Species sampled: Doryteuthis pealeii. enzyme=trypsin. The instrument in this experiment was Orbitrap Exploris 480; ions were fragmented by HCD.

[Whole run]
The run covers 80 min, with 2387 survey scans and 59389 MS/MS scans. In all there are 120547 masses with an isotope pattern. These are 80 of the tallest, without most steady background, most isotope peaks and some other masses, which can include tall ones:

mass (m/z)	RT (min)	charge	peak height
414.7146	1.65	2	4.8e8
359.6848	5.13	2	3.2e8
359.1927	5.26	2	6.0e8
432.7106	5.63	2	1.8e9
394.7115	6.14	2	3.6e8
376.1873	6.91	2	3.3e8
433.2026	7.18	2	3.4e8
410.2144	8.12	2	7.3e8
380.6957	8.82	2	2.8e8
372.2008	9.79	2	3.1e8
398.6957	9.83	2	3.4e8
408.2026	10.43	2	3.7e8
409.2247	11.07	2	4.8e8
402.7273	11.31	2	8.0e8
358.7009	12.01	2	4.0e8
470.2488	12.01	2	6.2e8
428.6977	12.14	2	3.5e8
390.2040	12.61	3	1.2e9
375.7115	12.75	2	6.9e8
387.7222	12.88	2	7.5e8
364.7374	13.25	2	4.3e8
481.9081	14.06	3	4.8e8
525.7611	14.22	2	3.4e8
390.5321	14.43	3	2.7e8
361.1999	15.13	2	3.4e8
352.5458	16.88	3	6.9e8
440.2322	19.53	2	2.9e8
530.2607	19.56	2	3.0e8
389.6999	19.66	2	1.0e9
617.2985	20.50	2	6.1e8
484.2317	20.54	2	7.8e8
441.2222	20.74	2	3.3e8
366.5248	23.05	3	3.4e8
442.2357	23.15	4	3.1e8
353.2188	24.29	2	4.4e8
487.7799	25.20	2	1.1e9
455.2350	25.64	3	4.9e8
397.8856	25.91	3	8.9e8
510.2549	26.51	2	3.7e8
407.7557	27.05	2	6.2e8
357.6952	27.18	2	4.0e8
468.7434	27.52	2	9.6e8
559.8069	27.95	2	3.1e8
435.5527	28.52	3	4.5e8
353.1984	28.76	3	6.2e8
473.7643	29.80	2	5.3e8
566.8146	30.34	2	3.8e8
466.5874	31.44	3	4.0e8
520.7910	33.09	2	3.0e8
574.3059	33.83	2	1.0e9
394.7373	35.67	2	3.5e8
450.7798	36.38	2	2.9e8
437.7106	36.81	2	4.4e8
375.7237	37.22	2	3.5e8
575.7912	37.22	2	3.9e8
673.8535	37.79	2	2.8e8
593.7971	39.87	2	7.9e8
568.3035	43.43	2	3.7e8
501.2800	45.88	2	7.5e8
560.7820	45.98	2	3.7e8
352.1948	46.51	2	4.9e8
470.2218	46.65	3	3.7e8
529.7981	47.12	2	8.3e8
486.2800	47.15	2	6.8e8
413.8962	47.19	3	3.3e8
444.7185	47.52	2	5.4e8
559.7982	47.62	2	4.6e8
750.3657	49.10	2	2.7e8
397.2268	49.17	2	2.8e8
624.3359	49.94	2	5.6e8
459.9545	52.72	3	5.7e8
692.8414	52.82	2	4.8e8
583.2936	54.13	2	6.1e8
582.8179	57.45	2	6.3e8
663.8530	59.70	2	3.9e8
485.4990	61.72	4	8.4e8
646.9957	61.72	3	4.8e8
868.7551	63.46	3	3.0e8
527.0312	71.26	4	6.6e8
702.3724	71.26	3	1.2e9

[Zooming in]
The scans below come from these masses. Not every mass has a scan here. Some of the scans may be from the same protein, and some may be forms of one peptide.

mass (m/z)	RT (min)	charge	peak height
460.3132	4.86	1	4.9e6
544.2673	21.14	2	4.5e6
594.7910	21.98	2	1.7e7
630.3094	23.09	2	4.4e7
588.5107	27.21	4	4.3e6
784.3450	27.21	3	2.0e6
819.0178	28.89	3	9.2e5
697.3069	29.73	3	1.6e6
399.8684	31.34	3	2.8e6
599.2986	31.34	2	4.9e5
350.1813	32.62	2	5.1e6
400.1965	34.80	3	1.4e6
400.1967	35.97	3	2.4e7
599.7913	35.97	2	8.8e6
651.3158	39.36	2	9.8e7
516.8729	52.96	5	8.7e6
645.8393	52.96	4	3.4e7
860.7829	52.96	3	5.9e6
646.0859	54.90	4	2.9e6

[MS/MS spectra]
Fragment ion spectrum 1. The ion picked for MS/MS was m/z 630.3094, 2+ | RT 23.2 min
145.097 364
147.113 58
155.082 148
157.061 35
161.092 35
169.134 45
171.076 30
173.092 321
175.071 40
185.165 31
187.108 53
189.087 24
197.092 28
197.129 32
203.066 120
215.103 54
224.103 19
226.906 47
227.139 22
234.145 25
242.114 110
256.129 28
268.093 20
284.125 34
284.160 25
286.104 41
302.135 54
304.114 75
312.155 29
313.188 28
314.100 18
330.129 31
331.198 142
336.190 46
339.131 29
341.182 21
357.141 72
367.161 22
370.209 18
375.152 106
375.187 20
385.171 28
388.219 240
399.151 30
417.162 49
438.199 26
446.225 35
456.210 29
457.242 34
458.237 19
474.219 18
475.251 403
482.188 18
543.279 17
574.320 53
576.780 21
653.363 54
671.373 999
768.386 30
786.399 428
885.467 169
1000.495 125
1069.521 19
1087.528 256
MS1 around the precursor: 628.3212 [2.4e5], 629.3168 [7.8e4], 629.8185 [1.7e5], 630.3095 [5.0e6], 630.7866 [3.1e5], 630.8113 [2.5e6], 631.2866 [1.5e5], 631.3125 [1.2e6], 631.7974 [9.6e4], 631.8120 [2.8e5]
Candidate: ATSDVDPVSGPSK
Reliability: almost certain, 99%
Source protein: Na+/K+ ATPase beta subunit (A4LAB0, Doryteuthis pealeii)
Matched peaks: y1 (147.113); y2 (234.145); y3 (331.198); y4 (388.219); y5 (475.251); y6 (574.320); y7 (671.373); y7++ (336.190); y8 (786.399); y9 (885.467); y10 (1000.495); y11 (1087.528); b2 (173.092); b4 (375.152); b5 (474.219); y3-H2O (313.188); y4-H2O (370.209); y5-H2O (457.242); y7-H2O (653.363); y8-H2O (768.386); y11-H2O (1069.521); b2-H2O (155.082); b3-H2O (242.114); b4-H2O (357.141); b5-H2O (456.210); a2 (145.097); a5 (446.225); TS-CO internal (161.092); PV-CO internal (169.134); TS-H2O internal (171.076); SD-CO internal (175.071); VS internal (187.108); TS internal (189.087); PV internal (197.129); SD internal (203.066); DV internal (215.103); SDV-H2O internal (284.125); PVS internal (284.160); TSD-H2O internal (286.104); SDV internal (302.135); TSD internal (304.114); VDP internal (312.155); DVD internal (330.129); PVSG internal (341.182); SDVD internal (417.162)

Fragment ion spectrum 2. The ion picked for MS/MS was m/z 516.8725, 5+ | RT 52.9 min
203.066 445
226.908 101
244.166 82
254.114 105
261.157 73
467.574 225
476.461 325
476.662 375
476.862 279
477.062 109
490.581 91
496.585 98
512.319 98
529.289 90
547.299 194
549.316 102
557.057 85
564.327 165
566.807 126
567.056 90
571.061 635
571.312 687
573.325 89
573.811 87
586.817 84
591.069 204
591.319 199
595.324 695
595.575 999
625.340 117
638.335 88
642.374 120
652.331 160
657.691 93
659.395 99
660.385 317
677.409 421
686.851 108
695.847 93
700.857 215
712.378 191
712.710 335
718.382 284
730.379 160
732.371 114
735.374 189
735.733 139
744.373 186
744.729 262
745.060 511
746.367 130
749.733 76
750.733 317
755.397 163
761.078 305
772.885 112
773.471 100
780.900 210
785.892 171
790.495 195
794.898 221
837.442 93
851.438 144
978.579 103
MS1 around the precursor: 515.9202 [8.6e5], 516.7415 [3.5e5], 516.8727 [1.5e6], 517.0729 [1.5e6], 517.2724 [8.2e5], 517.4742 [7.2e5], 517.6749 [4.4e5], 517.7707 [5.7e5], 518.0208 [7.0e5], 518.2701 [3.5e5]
Candidate: DSPGLGYRPRPNYESTLIRFNK
Reliability: highly likely, 90%
Source protein: Na+/K+ ATPase beta subunit (A4LAB0, Doryteuthis pealeii)
Matched peaks: y2 (261.157); y4 (564.327); y5 (677.409); y6 (790.495); y8 (978.579); y19+++ (761.078); y20^5 (476.461); b2 (203.066); y4-NH3 (547.299); y5-NH3 (660.385); y6-NH3 (773.471); y20^5 iso1 (476.662); y20^5 iso2 (476.862); y20^5 iso3 (477.062)

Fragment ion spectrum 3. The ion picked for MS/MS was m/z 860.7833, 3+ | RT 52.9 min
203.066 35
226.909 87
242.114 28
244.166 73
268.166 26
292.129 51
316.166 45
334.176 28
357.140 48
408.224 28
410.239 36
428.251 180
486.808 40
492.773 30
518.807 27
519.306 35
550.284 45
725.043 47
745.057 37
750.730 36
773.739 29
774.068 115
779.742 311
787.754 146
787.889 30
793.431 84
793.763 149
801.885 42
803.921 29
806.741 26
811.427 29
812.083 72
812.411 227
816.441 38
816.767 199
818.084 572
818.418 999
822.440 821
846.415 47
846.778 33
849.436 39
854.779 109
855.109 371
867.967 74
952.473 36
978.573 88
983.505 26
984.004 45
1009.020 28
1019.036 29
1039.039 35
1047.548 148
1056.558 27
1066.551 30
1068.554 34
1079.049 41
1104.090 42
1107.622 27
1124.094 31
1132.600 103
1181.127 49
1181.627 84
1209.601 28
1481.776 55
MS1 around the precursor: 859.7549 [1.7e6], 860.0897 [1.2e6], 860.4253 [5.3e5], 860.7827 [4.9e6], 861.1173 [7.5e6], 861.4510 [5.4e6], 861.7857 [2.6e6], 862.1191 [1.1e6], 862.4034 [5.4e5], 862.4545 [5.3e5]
Candidate: DSPGLGYRPRPNYESTLIRFNK
Reliability: highly likely, 90%
Source protein: Na+/K+ ATPase beta subunit (A4LAB0, Doryteuthis pealeii)
Matched peaks: y3 (408.224); y8 (978.573); y9 (1107.622); y12 (1481.776); y14++ (867.967); y20+++ (793.431); y21+++ (822.440); b2 (203.066); b4 (357.140); b8 (846.415); b10++ (550.284); b14++ (801.885); b17++ (952.473); b18++ (1009.020); y16-NH3++ (1019.036); y17-NH3++ (1047.548); y18-NH3++ (1104.090); y19-NH3++ (1132.600); y20-NH3++ (1181.127); a8 (818.418); prec-H2O+++ (854.779); prec-NH3+++ (855.109); SPG internal (242.114); PGL internal (268.166); LGY internal (334.176); y20+++ iso1 (793.763); y20-NH3++ iso1 (1181.627)

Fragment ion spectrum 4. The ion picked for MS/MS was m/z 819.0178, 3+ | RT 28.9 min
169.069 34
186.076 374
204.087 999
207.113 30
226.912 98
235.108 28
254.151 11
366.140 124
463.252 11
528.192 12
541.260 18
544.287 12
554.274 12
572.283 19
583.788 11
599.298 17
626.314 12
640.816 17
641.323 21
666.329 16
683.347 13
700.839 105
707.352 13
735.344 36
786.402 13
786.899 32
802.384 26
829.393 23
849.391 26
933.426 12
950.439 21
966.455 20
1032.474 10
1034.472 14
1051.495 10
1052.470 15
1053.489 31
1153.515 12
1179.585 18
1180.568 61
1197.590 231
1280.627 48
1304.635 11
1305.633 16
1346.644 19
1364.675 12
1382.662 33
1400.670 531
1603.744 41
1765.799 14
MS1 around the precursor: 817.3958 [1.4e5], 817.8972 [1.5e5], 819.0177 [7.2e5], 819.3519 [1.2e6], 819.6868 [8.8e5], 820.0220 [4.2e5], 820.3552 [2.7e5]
Candidate: SFLSHYN(HexNAc3Hex4)TTK
Reliability: highly likely, 90%
Source protein: Na+/K+ ATPase beta subunit (A4LAB0, Doryteuthis pealeii)
Matched peaks: y4 (463.252); y5 (626.314); b2 (235.108); b5 (572.283); b6 (735.344); b7 (849.391); b8 (950.439); b9 (1051.495); b5-H2O (554.274); a2 (207.113); a5 (544.287); a6 (707.352); HexNAc-H2O (186.076); HexNAc (204.087); HexHexNAc (366.140); Hex2HexNAc (528.192); Y0++ (599.298); Y1++ (700.839); Y2++ (802.384); Y0 (1197.590); Y1 (1400.670); Y2 (1603.744); Y3 (1765.799)

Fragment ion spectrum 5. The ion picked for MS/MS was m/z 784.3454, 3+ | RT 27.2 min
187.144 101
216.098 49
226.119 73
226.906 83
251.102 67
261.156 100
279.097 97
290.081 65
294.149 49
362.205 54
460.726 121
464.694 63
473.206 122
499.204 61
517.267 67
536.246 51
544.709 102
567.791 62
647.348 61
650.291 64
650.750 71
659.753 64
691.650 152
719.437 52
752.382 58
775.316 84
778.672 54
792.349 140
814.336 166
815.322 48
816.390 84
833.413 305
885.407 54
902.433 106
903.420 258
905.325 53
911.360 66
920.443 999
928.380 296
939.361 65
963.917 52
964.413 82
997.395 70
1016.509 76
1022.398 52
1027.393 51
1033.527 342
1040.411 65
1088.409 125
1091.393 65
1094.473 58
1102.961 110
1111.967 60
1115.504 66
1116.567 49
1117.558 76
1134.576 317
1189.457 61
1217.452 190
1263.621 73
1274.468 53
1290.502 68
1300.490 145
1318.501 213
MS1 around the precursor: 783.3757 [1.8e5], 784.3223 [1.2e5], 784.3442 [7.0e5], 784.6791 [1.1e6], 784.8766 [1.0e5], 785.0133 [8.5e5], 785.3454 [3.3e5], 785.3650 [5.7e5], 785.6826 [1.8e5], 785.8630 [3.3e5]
Candidate: YDSRYENC(cam)ETISGERETNK
Reliability: almost certain, 99%
Source protein: Na+/K+ ATPase beta subunit (A4LAB0, Doryteuthis pealeii)
Matched peaks: y2 (261.156); y3 (362.205); y5 (647.348); y7 (833.413); y8 (920.443); y8++ (460.726); y9 (1033.527); y9++ (517.267); y10 (1134.576); y10++ (567.791); y11 (1263.621); y17+++ (691.650); y18++ (1094.473); b2 (279.097); b6 (814.336); b7 (928.380); b7++ (464.694); b8 (1088.409); b8++ (544.709); b9 (1217.452); b10 (1318.501); b10++ (659.753); b18++ (1102.961); y7-NH3 (816.390); y8-H2O (902.433); y8-NH3 (903.420); y9-NH3 (1016.509); y10-H2O (1116.567); y10-NH3 (1117.558); b7-NH3 (911.360); b10-H2O (1300.490); b10-H2O++ (650.750); a2 (251.102); a9 (1189.457); a10 (1290.502); prec-NH3+++ (778.672); TN internal (216.098); C(cam)E internal (290.081); SRYE internal (536.246)

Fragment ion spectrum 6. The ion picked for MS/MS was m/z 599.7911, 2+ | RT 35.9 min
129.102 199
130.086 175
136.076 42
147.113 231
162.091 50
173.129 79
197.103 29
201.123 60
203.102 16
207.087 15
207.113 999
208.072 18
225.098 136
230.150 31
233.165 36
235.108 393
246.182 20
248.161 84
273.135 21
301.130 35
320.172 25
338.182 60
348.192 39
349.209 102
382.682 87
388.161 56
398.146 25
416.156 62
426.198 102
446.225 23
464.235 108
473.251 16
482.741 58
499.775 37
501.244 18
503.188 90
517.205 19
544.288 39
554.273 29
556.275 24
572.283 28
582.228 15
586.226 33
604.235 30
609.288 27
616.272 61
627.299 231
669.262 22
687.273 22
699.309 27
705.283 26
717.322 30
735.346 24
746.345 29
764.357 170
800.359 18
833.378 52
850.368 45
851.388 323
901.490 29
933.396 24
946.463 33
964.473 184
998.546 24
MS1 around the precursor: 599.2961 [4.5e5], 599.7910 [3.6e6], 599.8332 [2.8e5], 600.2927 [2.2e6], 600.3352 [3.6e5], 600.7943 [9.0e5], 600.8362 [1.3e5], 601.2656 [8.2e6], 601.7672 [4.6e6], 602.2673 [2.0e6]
Candidate: SFLSHYN(deam)TTK
Reliability: almost certain, 99%
Source protein: Na+/K+ ATPase beta subunit (A4LAB0, Doryteuthis pealeii)
Matched peaks: y1 (147.113); y2 (248.161); y3 (349.209); y4 (464.235); y5 (627.299); y6 (764.357); y6++ (382.682); y7 (851.388); y7++ (426.198); y8 (964.473); y8++ (482.741); y9++ (556.275); b2 (235.108); b3 (348.192); b5 (572.283); b6 (735.346); b7 (850.368); y1-H2O (129.102); y1-NH3 (130.086); y2-H2O (230.150); y4-H2O (446.225); y5-H2O (609.288); y6-H2O (746.345); y7-H2O (833.378); y8-H2O (946.463); b5-H2O (554.273); a2 (207.113); a5 (544.288); LS-CO internal (173.129); SH-CO internal (197.103); LS internal (201.123); TT internal (203.102); SH-H2O internal (207.087); SH internal (225.098); HY-CO internal (273.135); HY internal (301.130); LSH-H2O internal (320.172); LSH internal (338.182); SHY internal (388.161); HYN(deam) internal (416.156); LSHY internal (501.244); SHYN(deam) internal (503.188); HYN(deam)T internal (517.205); Y immonium (136.076)

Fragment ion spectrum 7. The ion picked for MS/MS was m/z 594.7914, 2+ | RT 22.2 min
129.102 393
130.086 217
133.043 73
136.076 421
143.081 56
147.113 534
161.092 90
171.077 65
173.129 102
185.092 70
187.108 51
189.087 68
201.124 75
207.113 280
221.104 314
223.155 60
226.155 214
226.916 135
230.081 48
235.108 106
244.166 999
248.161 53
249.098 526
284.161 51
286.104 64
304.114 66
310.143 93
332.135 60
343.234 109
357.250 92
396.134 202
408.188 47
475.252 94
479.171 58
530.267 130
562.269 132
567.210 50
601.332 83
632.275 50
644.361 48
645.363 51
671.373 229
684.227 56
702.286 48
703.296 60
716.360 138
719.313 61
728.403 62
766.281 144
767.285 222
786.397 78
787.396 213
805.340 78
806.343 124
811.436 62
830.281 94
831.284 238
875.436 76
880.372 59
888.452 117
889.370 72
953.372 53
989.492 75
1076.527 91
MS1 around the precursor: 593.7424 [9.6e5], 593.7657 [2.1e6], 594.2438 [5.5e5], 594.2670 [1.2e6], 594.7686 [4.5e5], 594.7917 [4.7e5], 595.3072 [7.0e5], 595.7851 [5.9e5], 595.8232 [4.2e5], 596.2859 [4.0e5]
Relative to scan 1, the neutral mass is about 71.04 Da lighter. The peaks in common include that scan's y1, y5, y7 and y8. Shifted by that mass: scan 1's b4 to 304.114 (b3 here).
Candidate: TSDVDPVSGPSK
Reliability: highly likely, 95%
Alternatives: TSDVDPVSGSPK - less likely, 5%
Source protein: Na+/K+ ATPase beta subunit (A4LAB0, Doryteuthis pealeii)
Matched peaks, assuming the first: y1 (147.113); y5 (475.252); y7 (671.373); y8 (786.397); b2 (189.087); b3 (304.114); y1-H2O (129.102); y1-NH3 (130.086); b2-H2O (171.077); b3-H2O (286.104); a2 (161.092)

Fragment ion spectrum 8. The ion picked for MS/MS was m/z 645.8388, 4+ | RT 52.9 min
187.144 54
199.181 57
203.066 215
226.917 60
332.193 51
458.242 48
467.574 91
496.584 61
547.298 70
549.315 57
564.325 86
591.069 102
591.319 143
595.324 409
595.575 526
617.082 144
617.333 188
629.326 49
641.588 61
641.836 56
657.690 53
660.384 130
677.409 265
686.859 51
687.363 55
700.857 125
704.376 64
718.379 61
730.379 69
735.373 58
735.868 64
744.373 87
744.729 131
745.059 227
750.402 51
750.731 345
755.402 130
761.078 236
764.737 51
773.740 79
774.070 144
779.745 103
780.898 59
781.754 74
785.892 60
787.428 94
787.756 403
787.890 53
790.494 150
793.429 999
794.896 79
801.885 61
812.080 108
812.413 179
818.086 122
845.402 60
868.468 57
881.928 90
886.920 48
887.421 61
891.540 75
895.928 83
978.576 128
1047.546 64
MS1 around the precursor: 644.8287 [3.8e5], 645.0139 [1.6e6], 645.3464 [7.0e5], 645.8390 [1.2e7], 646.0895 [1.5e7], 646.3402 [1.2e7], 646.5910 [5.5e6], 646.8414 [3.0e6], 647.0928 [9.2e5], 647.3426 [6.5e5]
Same neutral mass as scan 2, at another charge and at about the same time. Shared peaks include that scan's b2, y4, y5, y6, y8 and y19+++.
Candidate: DSPGLGYRPRPNYESTLIRFNK
Reliability: highly likely, 90%
Source protein: Na+/K+ ATPase beta subunit (A4LAB0, Doryteuthis pealeii)
Matched peaks: y4 (564.325); y5 (677.409); y6 (790.494); y7 (891.540); y8 (978.576); y17+++ (704.376); y19+++ (761.078); y20+++ (793.429); y20++++ (595.324); y21++++ (617.082); b2 (203.066); b14++ (801.885); b15++ (845.402); b16++ (895.928); b20+++ (774.070); b21+++ (812.080); y4-NH3 (547.298); y5-NH3 (660.384); y17-NH3++ (1047.546); b16-H2O++ (886.920); b16-NH3++ (887.421); prec-NH3++++ (641.588); y20++++ iso1 (595.575); y21++++ iso1 (617.333); prec-NH3++++ iso1 (641.836); b21+++ iso1 (812.413)

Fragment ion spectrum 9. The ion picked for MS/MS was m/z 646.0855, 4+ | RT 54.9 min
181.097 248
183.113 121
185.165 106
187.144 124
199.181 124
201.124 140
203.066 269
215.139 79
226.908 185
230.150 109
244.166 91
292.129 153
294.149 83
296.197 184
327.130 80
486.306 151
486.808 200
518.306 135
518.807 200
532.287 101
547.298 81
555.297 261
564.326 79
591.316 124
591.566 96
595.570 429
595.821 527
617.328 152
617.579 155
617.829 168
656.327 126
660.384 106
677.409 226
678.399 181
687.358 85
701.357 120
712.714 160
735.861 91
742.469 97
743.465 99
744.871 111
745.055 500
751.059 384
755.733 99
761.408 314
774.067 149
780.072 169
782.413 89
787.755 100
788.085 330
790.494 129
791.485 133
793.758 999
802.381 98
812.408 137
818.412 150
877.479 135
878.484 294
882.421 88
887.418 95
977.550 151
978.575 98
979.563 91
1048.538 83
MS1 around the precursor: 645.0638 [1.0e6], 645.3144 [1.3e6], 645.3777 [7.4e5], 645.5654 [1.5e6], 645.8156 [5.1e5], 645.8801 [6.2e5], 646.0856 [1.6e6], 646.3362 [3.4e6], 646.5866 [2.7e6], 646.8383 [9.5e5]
Relative to scan 3, the neutral mass is about 0.98 Da heavier. The peaks in common include scan 3's b2 and y8. Moved by the same mass, divided by the ion's charge: that scan's b14++ to 802.381, y20+++ to 793.758.
Candidate: DSPGLGYRPRPN(deam)YESTLIRFNK
Reliability: more likely than not, 75%
Alternatives: something unlisted - less likely, 25%
Source protein: Na+/K+ ATPase beta subunit (A4LAB0, Doryteuthis pealeii), if the peptide is right
Matched peaks: y4 (564.326); y5 (677.409); y6 (790.494); y8 (978.575); y19+++ (761.408); y20+++ (793.758); y20++++ (595.570); y21++++ (617.328); b2 (203.066); b12++ (656.327); b14++ (802.381); b21+++ (812.408); y4-NH3 (547.298); y5-NH3 (660.384); b16-H2O++ (887.418); y20++++ iso1 (595.821); y21++++ iso1 (617.579); y21++++ iso2 (617.829)

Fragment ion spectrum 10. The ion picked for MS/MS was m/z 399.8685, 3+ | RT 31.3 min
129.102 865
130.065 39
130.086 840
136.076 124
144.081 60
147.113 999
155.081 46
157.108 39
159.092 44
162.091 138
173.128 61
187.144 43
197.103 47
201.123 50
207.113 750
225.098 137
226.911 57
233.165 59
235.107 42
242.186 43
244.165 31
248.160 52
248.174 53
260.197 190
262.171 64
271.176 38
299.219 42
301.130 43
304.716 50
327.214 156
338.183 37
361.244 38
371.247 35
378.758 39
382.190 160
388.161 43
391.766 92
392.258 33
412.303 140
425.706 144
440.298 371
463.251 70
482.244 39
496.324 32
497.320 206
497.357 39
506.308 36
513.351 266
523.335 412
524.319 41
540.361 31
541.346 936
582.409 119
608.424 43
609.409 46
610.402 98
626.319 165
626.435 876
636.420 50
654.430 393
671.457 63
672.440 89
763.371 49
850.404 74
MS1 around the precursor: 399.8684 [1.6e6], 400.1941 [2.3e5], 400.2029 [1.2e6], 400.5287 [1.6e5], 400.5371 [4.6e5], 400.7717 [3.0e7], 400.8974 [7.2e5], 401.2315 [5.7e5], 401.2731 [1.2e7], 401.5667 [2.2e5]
Relative to scan 6, the neutral mass is about 0.98 Da lighter. Recurring here: scan 6's b2, y1 and y2. Moved by the same mass, divided by the ion's charge: that scan's y4 to 463.251, y5 to 626.319, y6 to 763.371, y6++ to 382.190, y7 to 850.404.
Candidate: SFLSHYNTTK
Reliability: highly likely, 95%
Source protein: Na+/K+ ATPase beta subunit (A4LAB0, Doryteuthis pealeii)
Matched peaks: y1 (147.113); y2 (248.160); y4 (463.251); y5 (626.319); y6 (763.371); y6++ (382.190); y7 (850.404); y7++ (425.706); y8++ (482.244); b2 (235.107); y1-H2O (129.102); y1-NH3 (130.086); a2 (207.113); LSH internal (338.183); SHY internal (388.161); Y immonium (136.076)

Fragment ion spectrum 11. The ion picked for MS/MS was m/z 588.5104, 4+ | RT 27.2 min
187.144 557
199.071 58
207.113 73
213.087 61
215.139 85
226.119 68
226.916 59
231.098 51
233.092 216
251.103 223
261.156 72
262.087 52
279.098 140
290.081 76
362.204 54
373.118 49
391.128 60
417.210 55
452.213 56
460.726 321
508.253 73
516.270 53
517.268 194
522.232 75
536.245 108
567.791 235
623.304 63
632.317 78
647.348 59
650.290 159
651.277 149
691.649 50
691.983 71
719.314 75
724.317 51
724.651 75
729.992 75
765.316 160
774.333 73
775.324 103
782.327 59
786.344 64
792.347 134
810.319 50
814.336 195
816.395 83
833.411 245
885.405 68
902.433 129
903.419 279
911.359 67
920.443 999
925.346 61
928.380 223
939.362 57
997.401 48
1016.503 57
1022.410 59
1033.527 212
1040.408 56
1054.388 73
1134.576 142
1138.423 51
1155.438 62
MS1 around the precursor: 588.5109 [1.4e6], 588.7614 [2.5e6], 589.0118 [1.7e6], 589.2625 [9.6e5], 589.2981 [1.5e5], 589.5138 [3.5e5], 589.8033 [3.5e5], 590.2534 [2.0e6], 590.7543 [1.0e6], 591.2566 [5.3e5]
Same neutral mass as scan 5, at another charge and at about the same time. Shared peaks include that scan's y7, y8, y8++, y9, y9++, y10, y10++ and y17+++.
Candidate: YDSRYENC(cam)ETISGERETNK
Reliability: almost certain, 99%
Source protein: Na+/K+ ATPase beta subunit (A4LAB0, Doryteuthis pealeii)
Matched peaks: y2 (261.156); y3 (362.204); y5 (647.348); y7 (833.411); y7++ (417.210); y8 (920.443); y8++ (460.726); y9 (1033.527); y9++ (517.268); y10 (1134.576); y10++ (567.791); y11++ (632.317); y17+++ (691.649); y18+++ (729.992); b2 (279.098); b4 (522.232); b6 (814.336); b7 (928.380); y8-H2O (902.433); y8-NH3 (903.419); y8-NH3++ (452.213); y9-NH3 (1016.503); y11-H2O++ (623.304); b7-NH3 (911.359); a2 (251.103); a6 (786.344); TI-CO internal (187.144); ET-H2O internal (213.087); TI internal (215.139); ET internal (231.098); C(cam)E-CO internal (262.087); C(cam)E internal (290.081); C(cam)ET-H2O internal (373.118); C(cam)ET internal (391.128); SRYE internal (536.245); y17+++ iso1 (691.983)

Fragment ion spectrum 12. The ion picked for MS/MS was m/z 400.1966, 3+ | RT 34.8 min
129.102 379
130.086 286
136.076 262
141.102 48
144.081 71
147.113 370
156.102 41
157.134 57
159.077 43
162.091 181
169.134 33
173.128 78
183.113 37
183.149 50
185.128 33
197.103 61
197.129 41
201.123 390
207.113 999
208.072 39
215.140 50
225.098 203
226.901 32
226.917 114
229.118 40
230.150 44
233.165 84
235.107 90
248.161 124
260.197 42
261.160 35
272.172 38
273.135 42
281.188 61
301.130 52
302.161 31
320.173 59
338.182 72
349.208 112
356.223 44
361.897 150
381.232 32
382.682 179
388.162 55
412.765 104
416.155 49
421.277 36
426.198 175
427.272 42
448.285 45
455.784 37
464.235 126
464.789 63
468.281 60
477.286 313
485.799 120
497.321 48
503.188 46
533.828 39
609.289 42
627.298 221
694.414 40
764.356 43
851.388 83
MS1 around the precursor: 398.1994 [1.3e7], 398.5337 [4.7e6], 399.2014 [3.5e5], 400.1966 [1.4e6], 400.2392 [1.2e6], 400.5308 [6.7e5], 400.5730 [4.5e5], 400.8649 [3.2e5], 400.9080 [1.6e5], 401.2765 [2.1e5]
The same neutral mass as scan 6, at another charge. Recurring here: scan 6's y2, y3, y4, y5, y6, y6++, y7 and y7++.
Candidate: SFLSHYN(deam)TTK
Reliability: almost certain, 99%
Source protein: Na+/K+ ATPase beta subunit (A4LAB0, Doryteuthis pealeii)
Matched peaks: y1 (147.113); y2 (248.161); y3 (349.208); y4 (464.235); y5 (627.298); y6 (764.356); y6++ (382.682); y7 (851.388); y7++ (426.198); b2 (235.107); y1-H2O (129.102); y1-NH3 (130.086); y2-H2O (230.150); y5-H2O (609.289); a2 (207.113); LS-CO internal (173.128); LS-H2O internal (183.113); SH-CO internal (197.103); LS internal (201.123); SH internal (225.098); FL-CO internal (233.165); FL internal (261.160); HY-CO internal (273.135); HY internal (301.130); LSH-H2O internal (320.173); LSH internal (338.182); SHY internal (388.162); HYN(deam) internal (416.155); SHYN(deam) internal (503.188); Y immonium (136.076)

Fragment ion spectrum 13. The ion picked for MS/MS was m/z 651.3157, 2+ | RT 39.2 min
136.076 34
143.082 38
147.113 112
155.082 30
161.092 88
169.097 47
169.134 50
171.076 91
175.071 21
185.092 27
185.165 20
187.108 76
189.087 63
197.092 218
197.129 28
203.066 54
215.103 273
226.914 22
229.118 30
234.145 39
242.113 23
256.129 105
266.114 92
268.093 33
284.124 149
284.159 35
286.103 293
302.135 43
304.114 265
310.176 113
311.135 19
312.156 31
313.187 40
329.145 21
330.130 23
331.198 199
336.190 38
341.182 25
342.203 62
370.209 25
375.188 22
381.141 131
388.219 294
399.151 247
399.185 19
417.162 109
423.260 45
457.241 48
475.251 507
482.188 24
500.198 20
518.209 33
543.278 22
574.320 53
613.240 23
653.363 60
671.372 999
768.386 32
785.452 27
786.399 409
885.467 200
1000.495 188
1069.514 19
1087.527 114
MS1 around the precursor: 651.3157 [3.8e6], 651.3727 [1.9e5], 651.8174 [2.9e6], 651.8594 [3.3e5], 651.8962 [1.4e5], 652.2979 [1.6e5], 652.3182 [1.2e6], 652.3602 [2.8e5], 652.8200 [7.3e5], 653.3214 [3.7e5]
Relative to scan 1, this peptide measures about 42.01 Da heavier. Shared peaks include that scan's y5, y6, y7, y7++, y8, y9, y10 and y11. Moved by the same mass: scan 1's b2 to 215.103, b4 to 417.162.
Candidate: (ac)-ATSDVDPVSGPSK
Reliability: almost certain, 99%
Source protein: Na+/K+ ATPase beta subunit (A4LAB0, Doryteuthis pealeii)
Matched peaks: y1 (147.113); y2 (234.145); y3 (331.198); y4 (388.219); y5 (475.251); y6 (574.320); y7 (671.372); y7++ (336.190); y8 (786.399); y9 (885.467); y10 (1000.495); y11 (1087.527); b2 (215.103); b3 (302.135); b4 (417.162); y3-H2O (313.187); y4-H2O (370.209); y5-H2O (457.241); y7-H2O (653.363); y8-H2O (768.386); y11-H2O (1069.514); b2-H2O (197.092); b3-H2O (284.124); b4-H2O (399.151); a2 (187.108); GP internal (155.082); TS-CO internal (161.092); PV-CO internal (169.134); TS-H2O internal (171.076); SD-CO internal (175.071); PS internal (185.092); TS internal (189.087); PV internal (197.129); SD internal (203.066); SGP internal (242.113); PVS internal (284.159); TSD-H2O internal (286.103); TSD internal (304.114); VDP internal (312.156); SGPS internal (329.145); DVD internal (330.130); PVSG internal (341.182); DPVS internal (399.185)

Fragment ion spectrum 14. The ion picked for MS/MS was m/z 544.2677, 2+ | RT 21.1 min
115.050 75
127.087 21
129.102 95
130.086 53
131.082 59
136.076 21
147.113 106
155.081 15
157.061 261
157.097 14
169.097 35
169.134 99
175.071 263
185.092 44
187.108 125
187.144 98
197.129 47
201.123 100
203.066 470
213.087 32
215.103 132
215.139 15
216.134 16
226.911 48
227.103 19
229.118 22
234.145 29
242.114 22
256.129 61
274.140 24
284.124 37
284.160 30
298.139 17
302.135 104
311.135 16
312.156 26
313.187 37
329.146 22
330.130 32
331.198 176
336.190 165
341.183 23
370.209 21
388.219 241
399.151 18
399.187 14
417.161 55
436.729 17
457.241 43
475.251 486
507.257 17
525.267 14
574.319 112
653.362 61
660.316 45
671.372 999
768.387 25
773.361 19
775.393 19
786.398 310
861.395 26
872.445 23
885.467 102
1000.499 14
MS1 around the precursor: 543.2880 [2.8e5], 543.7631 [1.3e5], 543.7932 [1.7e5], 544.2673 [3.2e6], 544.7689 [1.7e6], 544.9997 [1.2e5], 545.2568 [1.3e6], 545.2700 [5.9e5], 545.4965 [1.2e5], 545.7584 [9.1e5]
Relative to scan 7, this peptide measures about 101.05 Da lighter. Recurring here: that scan's y1, y5, y7 and y8. Shifted by that mass: scan 7's b3 to 203.066 (b2 here).
Candidate: SDVDPVSGPSK
Reliability: almost certain, 99%
Source protein: Na+/K+ ATPase beta subunit (A4LAB0, Doryteuthis pealeii)
Matched peaks: y1 (147.113); y2 (234.145); y3 (331.198); y4 (388.219); y5 (475.251); y6 (574.319); y7 (671.372); y7++ (336.190); y8 (786.398); y9 (885.467); y10 (1000.499); b2 (203.066); b3 (302.135); b4 (417.161); y1-H2O (129.102); y1-NH3 (130.086); y2-H2O (216.134); y3-H2O (313.187); y4-H2O (370.209); y5-H2O (457.241); y7-H2O (653.362); y8-H2O (768.387); b3-H2O (284.124); b4-H2O (399.151); a2 (175.071); a3 (274.140); GP-CO internal (127.087); GP internal (155.081); PS-CO internal (157.097); VS-H2O internal (169.097); PV-CO internal (169.134); PS internal (185.092); VS internal (187.108); PV internal (197.129); DP internal (213.087); DV internal (215.103); SGP internal (242.114); PVS internal (284.160); VDP internal (312.156); SGPS internal (329.146); DVD internal (330.130); PVSG internal (341.183); DPVS internal (399.187); PVSGPS internal (525.267)

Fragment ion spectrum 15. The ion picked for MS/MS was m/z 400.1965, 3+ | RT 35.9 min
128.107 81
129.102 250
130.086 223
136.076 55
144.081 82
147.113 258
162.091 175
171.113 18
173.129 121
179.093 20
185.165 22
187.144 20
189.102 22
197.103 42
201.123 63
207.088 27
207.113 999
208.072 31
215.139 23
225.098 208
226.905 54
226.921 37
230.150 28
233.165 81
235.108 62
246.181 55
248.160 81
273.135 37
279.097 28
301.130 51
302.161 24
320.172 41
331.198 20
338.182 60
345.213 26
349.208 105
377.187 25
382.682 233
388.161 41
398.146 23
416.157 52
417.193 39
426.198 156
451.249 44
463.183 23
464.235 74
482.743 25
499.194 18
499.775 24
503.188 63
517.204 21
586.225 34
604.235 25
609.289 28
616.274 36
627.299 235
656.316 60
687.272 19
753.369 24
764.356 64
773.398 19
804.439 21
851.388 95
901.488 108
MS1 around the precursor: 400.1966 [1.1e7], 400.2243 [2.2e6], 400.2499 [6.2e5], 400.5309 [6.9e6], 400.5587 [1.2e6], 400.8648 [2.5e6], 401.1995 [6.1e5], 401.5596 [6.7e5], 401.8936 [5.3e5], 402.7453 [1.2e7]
The same neutral mass as scan 6, in a different charge state and at about the same time. Recurring here: scan 6's y3, y4, y5, y6, y6++, y7, y7++ and y8++.
Candidate: SFLSHYN(deam)TTK
Reliability: almost certain, 99%
Source protein: Na+/K+ ATPase beta subunit (A4LAB0, Doryteuthis pealeii)
Matched peaks: y1 (147.113); y2 (248.160); y3 (349.208); y4 (464.235); y5 (627.299); y6 (764.356); y6++ (382.682); y7 (851.388); y7++ (426.198); y8++ (482.743); b2 (235.108); y1-H2O (129.102); y1-NH3 (130.086); y2-H2O (230.150); y3-H2O (331.198); y5-H2O (609.289); y7-H2O++ (417.193); a2 (207.113); LS-CO internal (173.129); SH-CO internal (197.103); LS internal (201.123); SH-H2O internal (207.088); SH internal (225.098); HY-CO internal (273.135); YN(deam) internal (279.097); HY internal (301.130); LSH-H2O internal (320.172); LSH internal (338.182); SHY internal (388.161); HYN(deam) internal (416.157); SHYN(deam) internal (503.188); HYN(deam)T internal (517.204); Y immonium (136.076)

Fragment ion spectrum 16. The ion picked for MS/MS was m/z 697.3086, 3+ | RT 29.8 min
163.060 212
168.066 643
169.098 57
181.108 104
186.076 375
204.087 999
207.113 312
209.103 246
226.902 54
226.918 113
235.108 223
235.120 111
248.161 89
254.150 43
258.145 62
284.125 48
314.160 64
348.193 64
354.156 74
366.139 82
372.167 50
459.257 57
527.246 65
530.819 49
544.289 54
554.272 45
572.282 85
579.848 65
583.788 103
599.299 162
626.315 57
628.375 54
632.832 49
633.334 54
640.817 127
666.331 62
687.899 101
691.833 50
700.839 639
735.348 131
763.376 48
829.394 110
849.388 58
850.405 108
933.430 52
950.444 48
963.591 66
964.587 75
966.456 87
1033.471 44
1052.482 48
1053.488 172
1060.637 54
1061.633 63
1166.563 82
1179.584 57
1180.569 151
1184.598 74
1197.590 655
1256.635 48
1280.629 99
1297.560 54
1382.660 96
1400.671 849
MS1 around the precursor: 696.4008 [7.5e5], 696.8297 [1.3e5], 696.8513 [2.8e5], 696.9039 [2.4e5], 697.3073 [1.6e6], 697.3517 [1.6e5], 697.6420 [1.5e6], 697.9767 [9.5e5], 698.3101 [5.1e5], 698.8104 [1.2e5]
Candidate: SFLSHYN(HexNAc2Hex3)TTK
Reliability: highly likely, 90%
Source protein: Na+/K+ ATPase beta subunit (A4LAB0, Doryteuthis pealeii)
Matched peaks: y2 (248.161); y5 (626.315); y6 (763.376); y7 (850.405); b2 (235.108); b3 (348.193); b5 (572.282); b6 (735.348); b7 (849.388); b8 (950.444); b5-H2O (554.272); b9-H2O (1033.471); a2 (207.113); a5 (544.289); HexNAc-2H2O (168.066); HexNAc-H2O (186.076); HexNAc (204.087); HexHexNAc (366.139); Y0++ (599.299); Y1++ (700.839); Y0 (1197.590); Y1 (1400.671)

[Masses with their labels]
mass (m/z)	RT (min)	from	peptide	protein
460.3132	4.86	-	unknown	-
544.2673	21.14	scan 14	SDVDPVSGPSK	Na+/K+ ATPase beta subunit (A4LAB0)
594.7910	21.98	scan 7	TSDVDPVSGPSK	Na+/K+ ATPase beta subunit (A4LAB0)
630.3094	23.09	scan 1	ATSDVDPVSGPSK	Na+/K+ ATPase beta subunit (A4LAB0)
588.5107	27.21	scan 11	YDSRYENC(cam)ETISGERETNK	Na+/K+ ATPase beta subunit (A4LAB0)
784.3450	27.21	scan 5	YDSRYENC(cam)ETISGERETNK	Na+/K+ ATPase beta subunit (A4LAB0)
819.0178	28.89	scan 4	SFLSHYN(HexNAc3Hex4)TTK	Na+/K+ ATPase beta subunit (A4LAB0)
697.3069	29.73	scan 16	SFLSHYN(HexNAc2Hex3)TTK	Na+/K+ ATPase beta subunit (A4LAB0)
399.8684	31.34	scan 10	SFLSHYNTTK	Na+/K+ ATPase beta subunit (A4LAB0)
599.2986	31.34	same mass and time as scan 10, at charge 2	SFLSHYNTTK	Na+/K+ ATPase beta subunit (A4LAB0)
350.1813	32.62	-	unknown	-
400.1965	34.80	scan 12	SFLSHYN(deam)TTK	Na+/K+ ATPase beta subunit (A4LAB0)
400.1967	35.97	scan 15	SFLSHYN(deam)TTK	Na+/K+ ATPase beta subunit (A4LAB0)
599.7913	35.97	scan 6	SFLSHYN(deam)TTK	Na+/K+ ATPase beta subunit (A4LAB0)
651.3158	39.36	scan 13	(ac)-ATSDVDPVSGPSK	Na+/K+ ATPase beta subunit (A4LAB0)
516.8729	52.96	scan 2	DSPGLGYRPRPNYESTLIRFNK	Na+/K+ ATPase beta subunit (A4LAB0)
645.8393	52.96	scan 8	DSPGLGYRPRPNYESTLIRFNK	Na+/K+ ATPase beta subunit (A4LAB0)
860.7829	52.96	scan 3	DSPGLGYRPRPNYESTLIRFNK	Na+/K+ ATPase beta subunit (A4LAB0)
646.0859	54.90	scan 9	DSPGLGYRPRPN(deam)YESTLIRFNK (uncertain)	Na+/K+ ATPase beta subunit (A4LAB0), if the peptide is right

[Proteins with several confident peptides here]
- Scans 1, 2, 3, 4, 5, 6, 7, 8, 10, 11, 12, 13, 14, 15 and 16: 6 peptides of Na+/K+ ATPase beta subunit (A4LAB0, Doryteuthis pealeii). These scans cover residues 2-14, 89-110 and 124-152 of its 301 residues. Scan 9 may belong here too.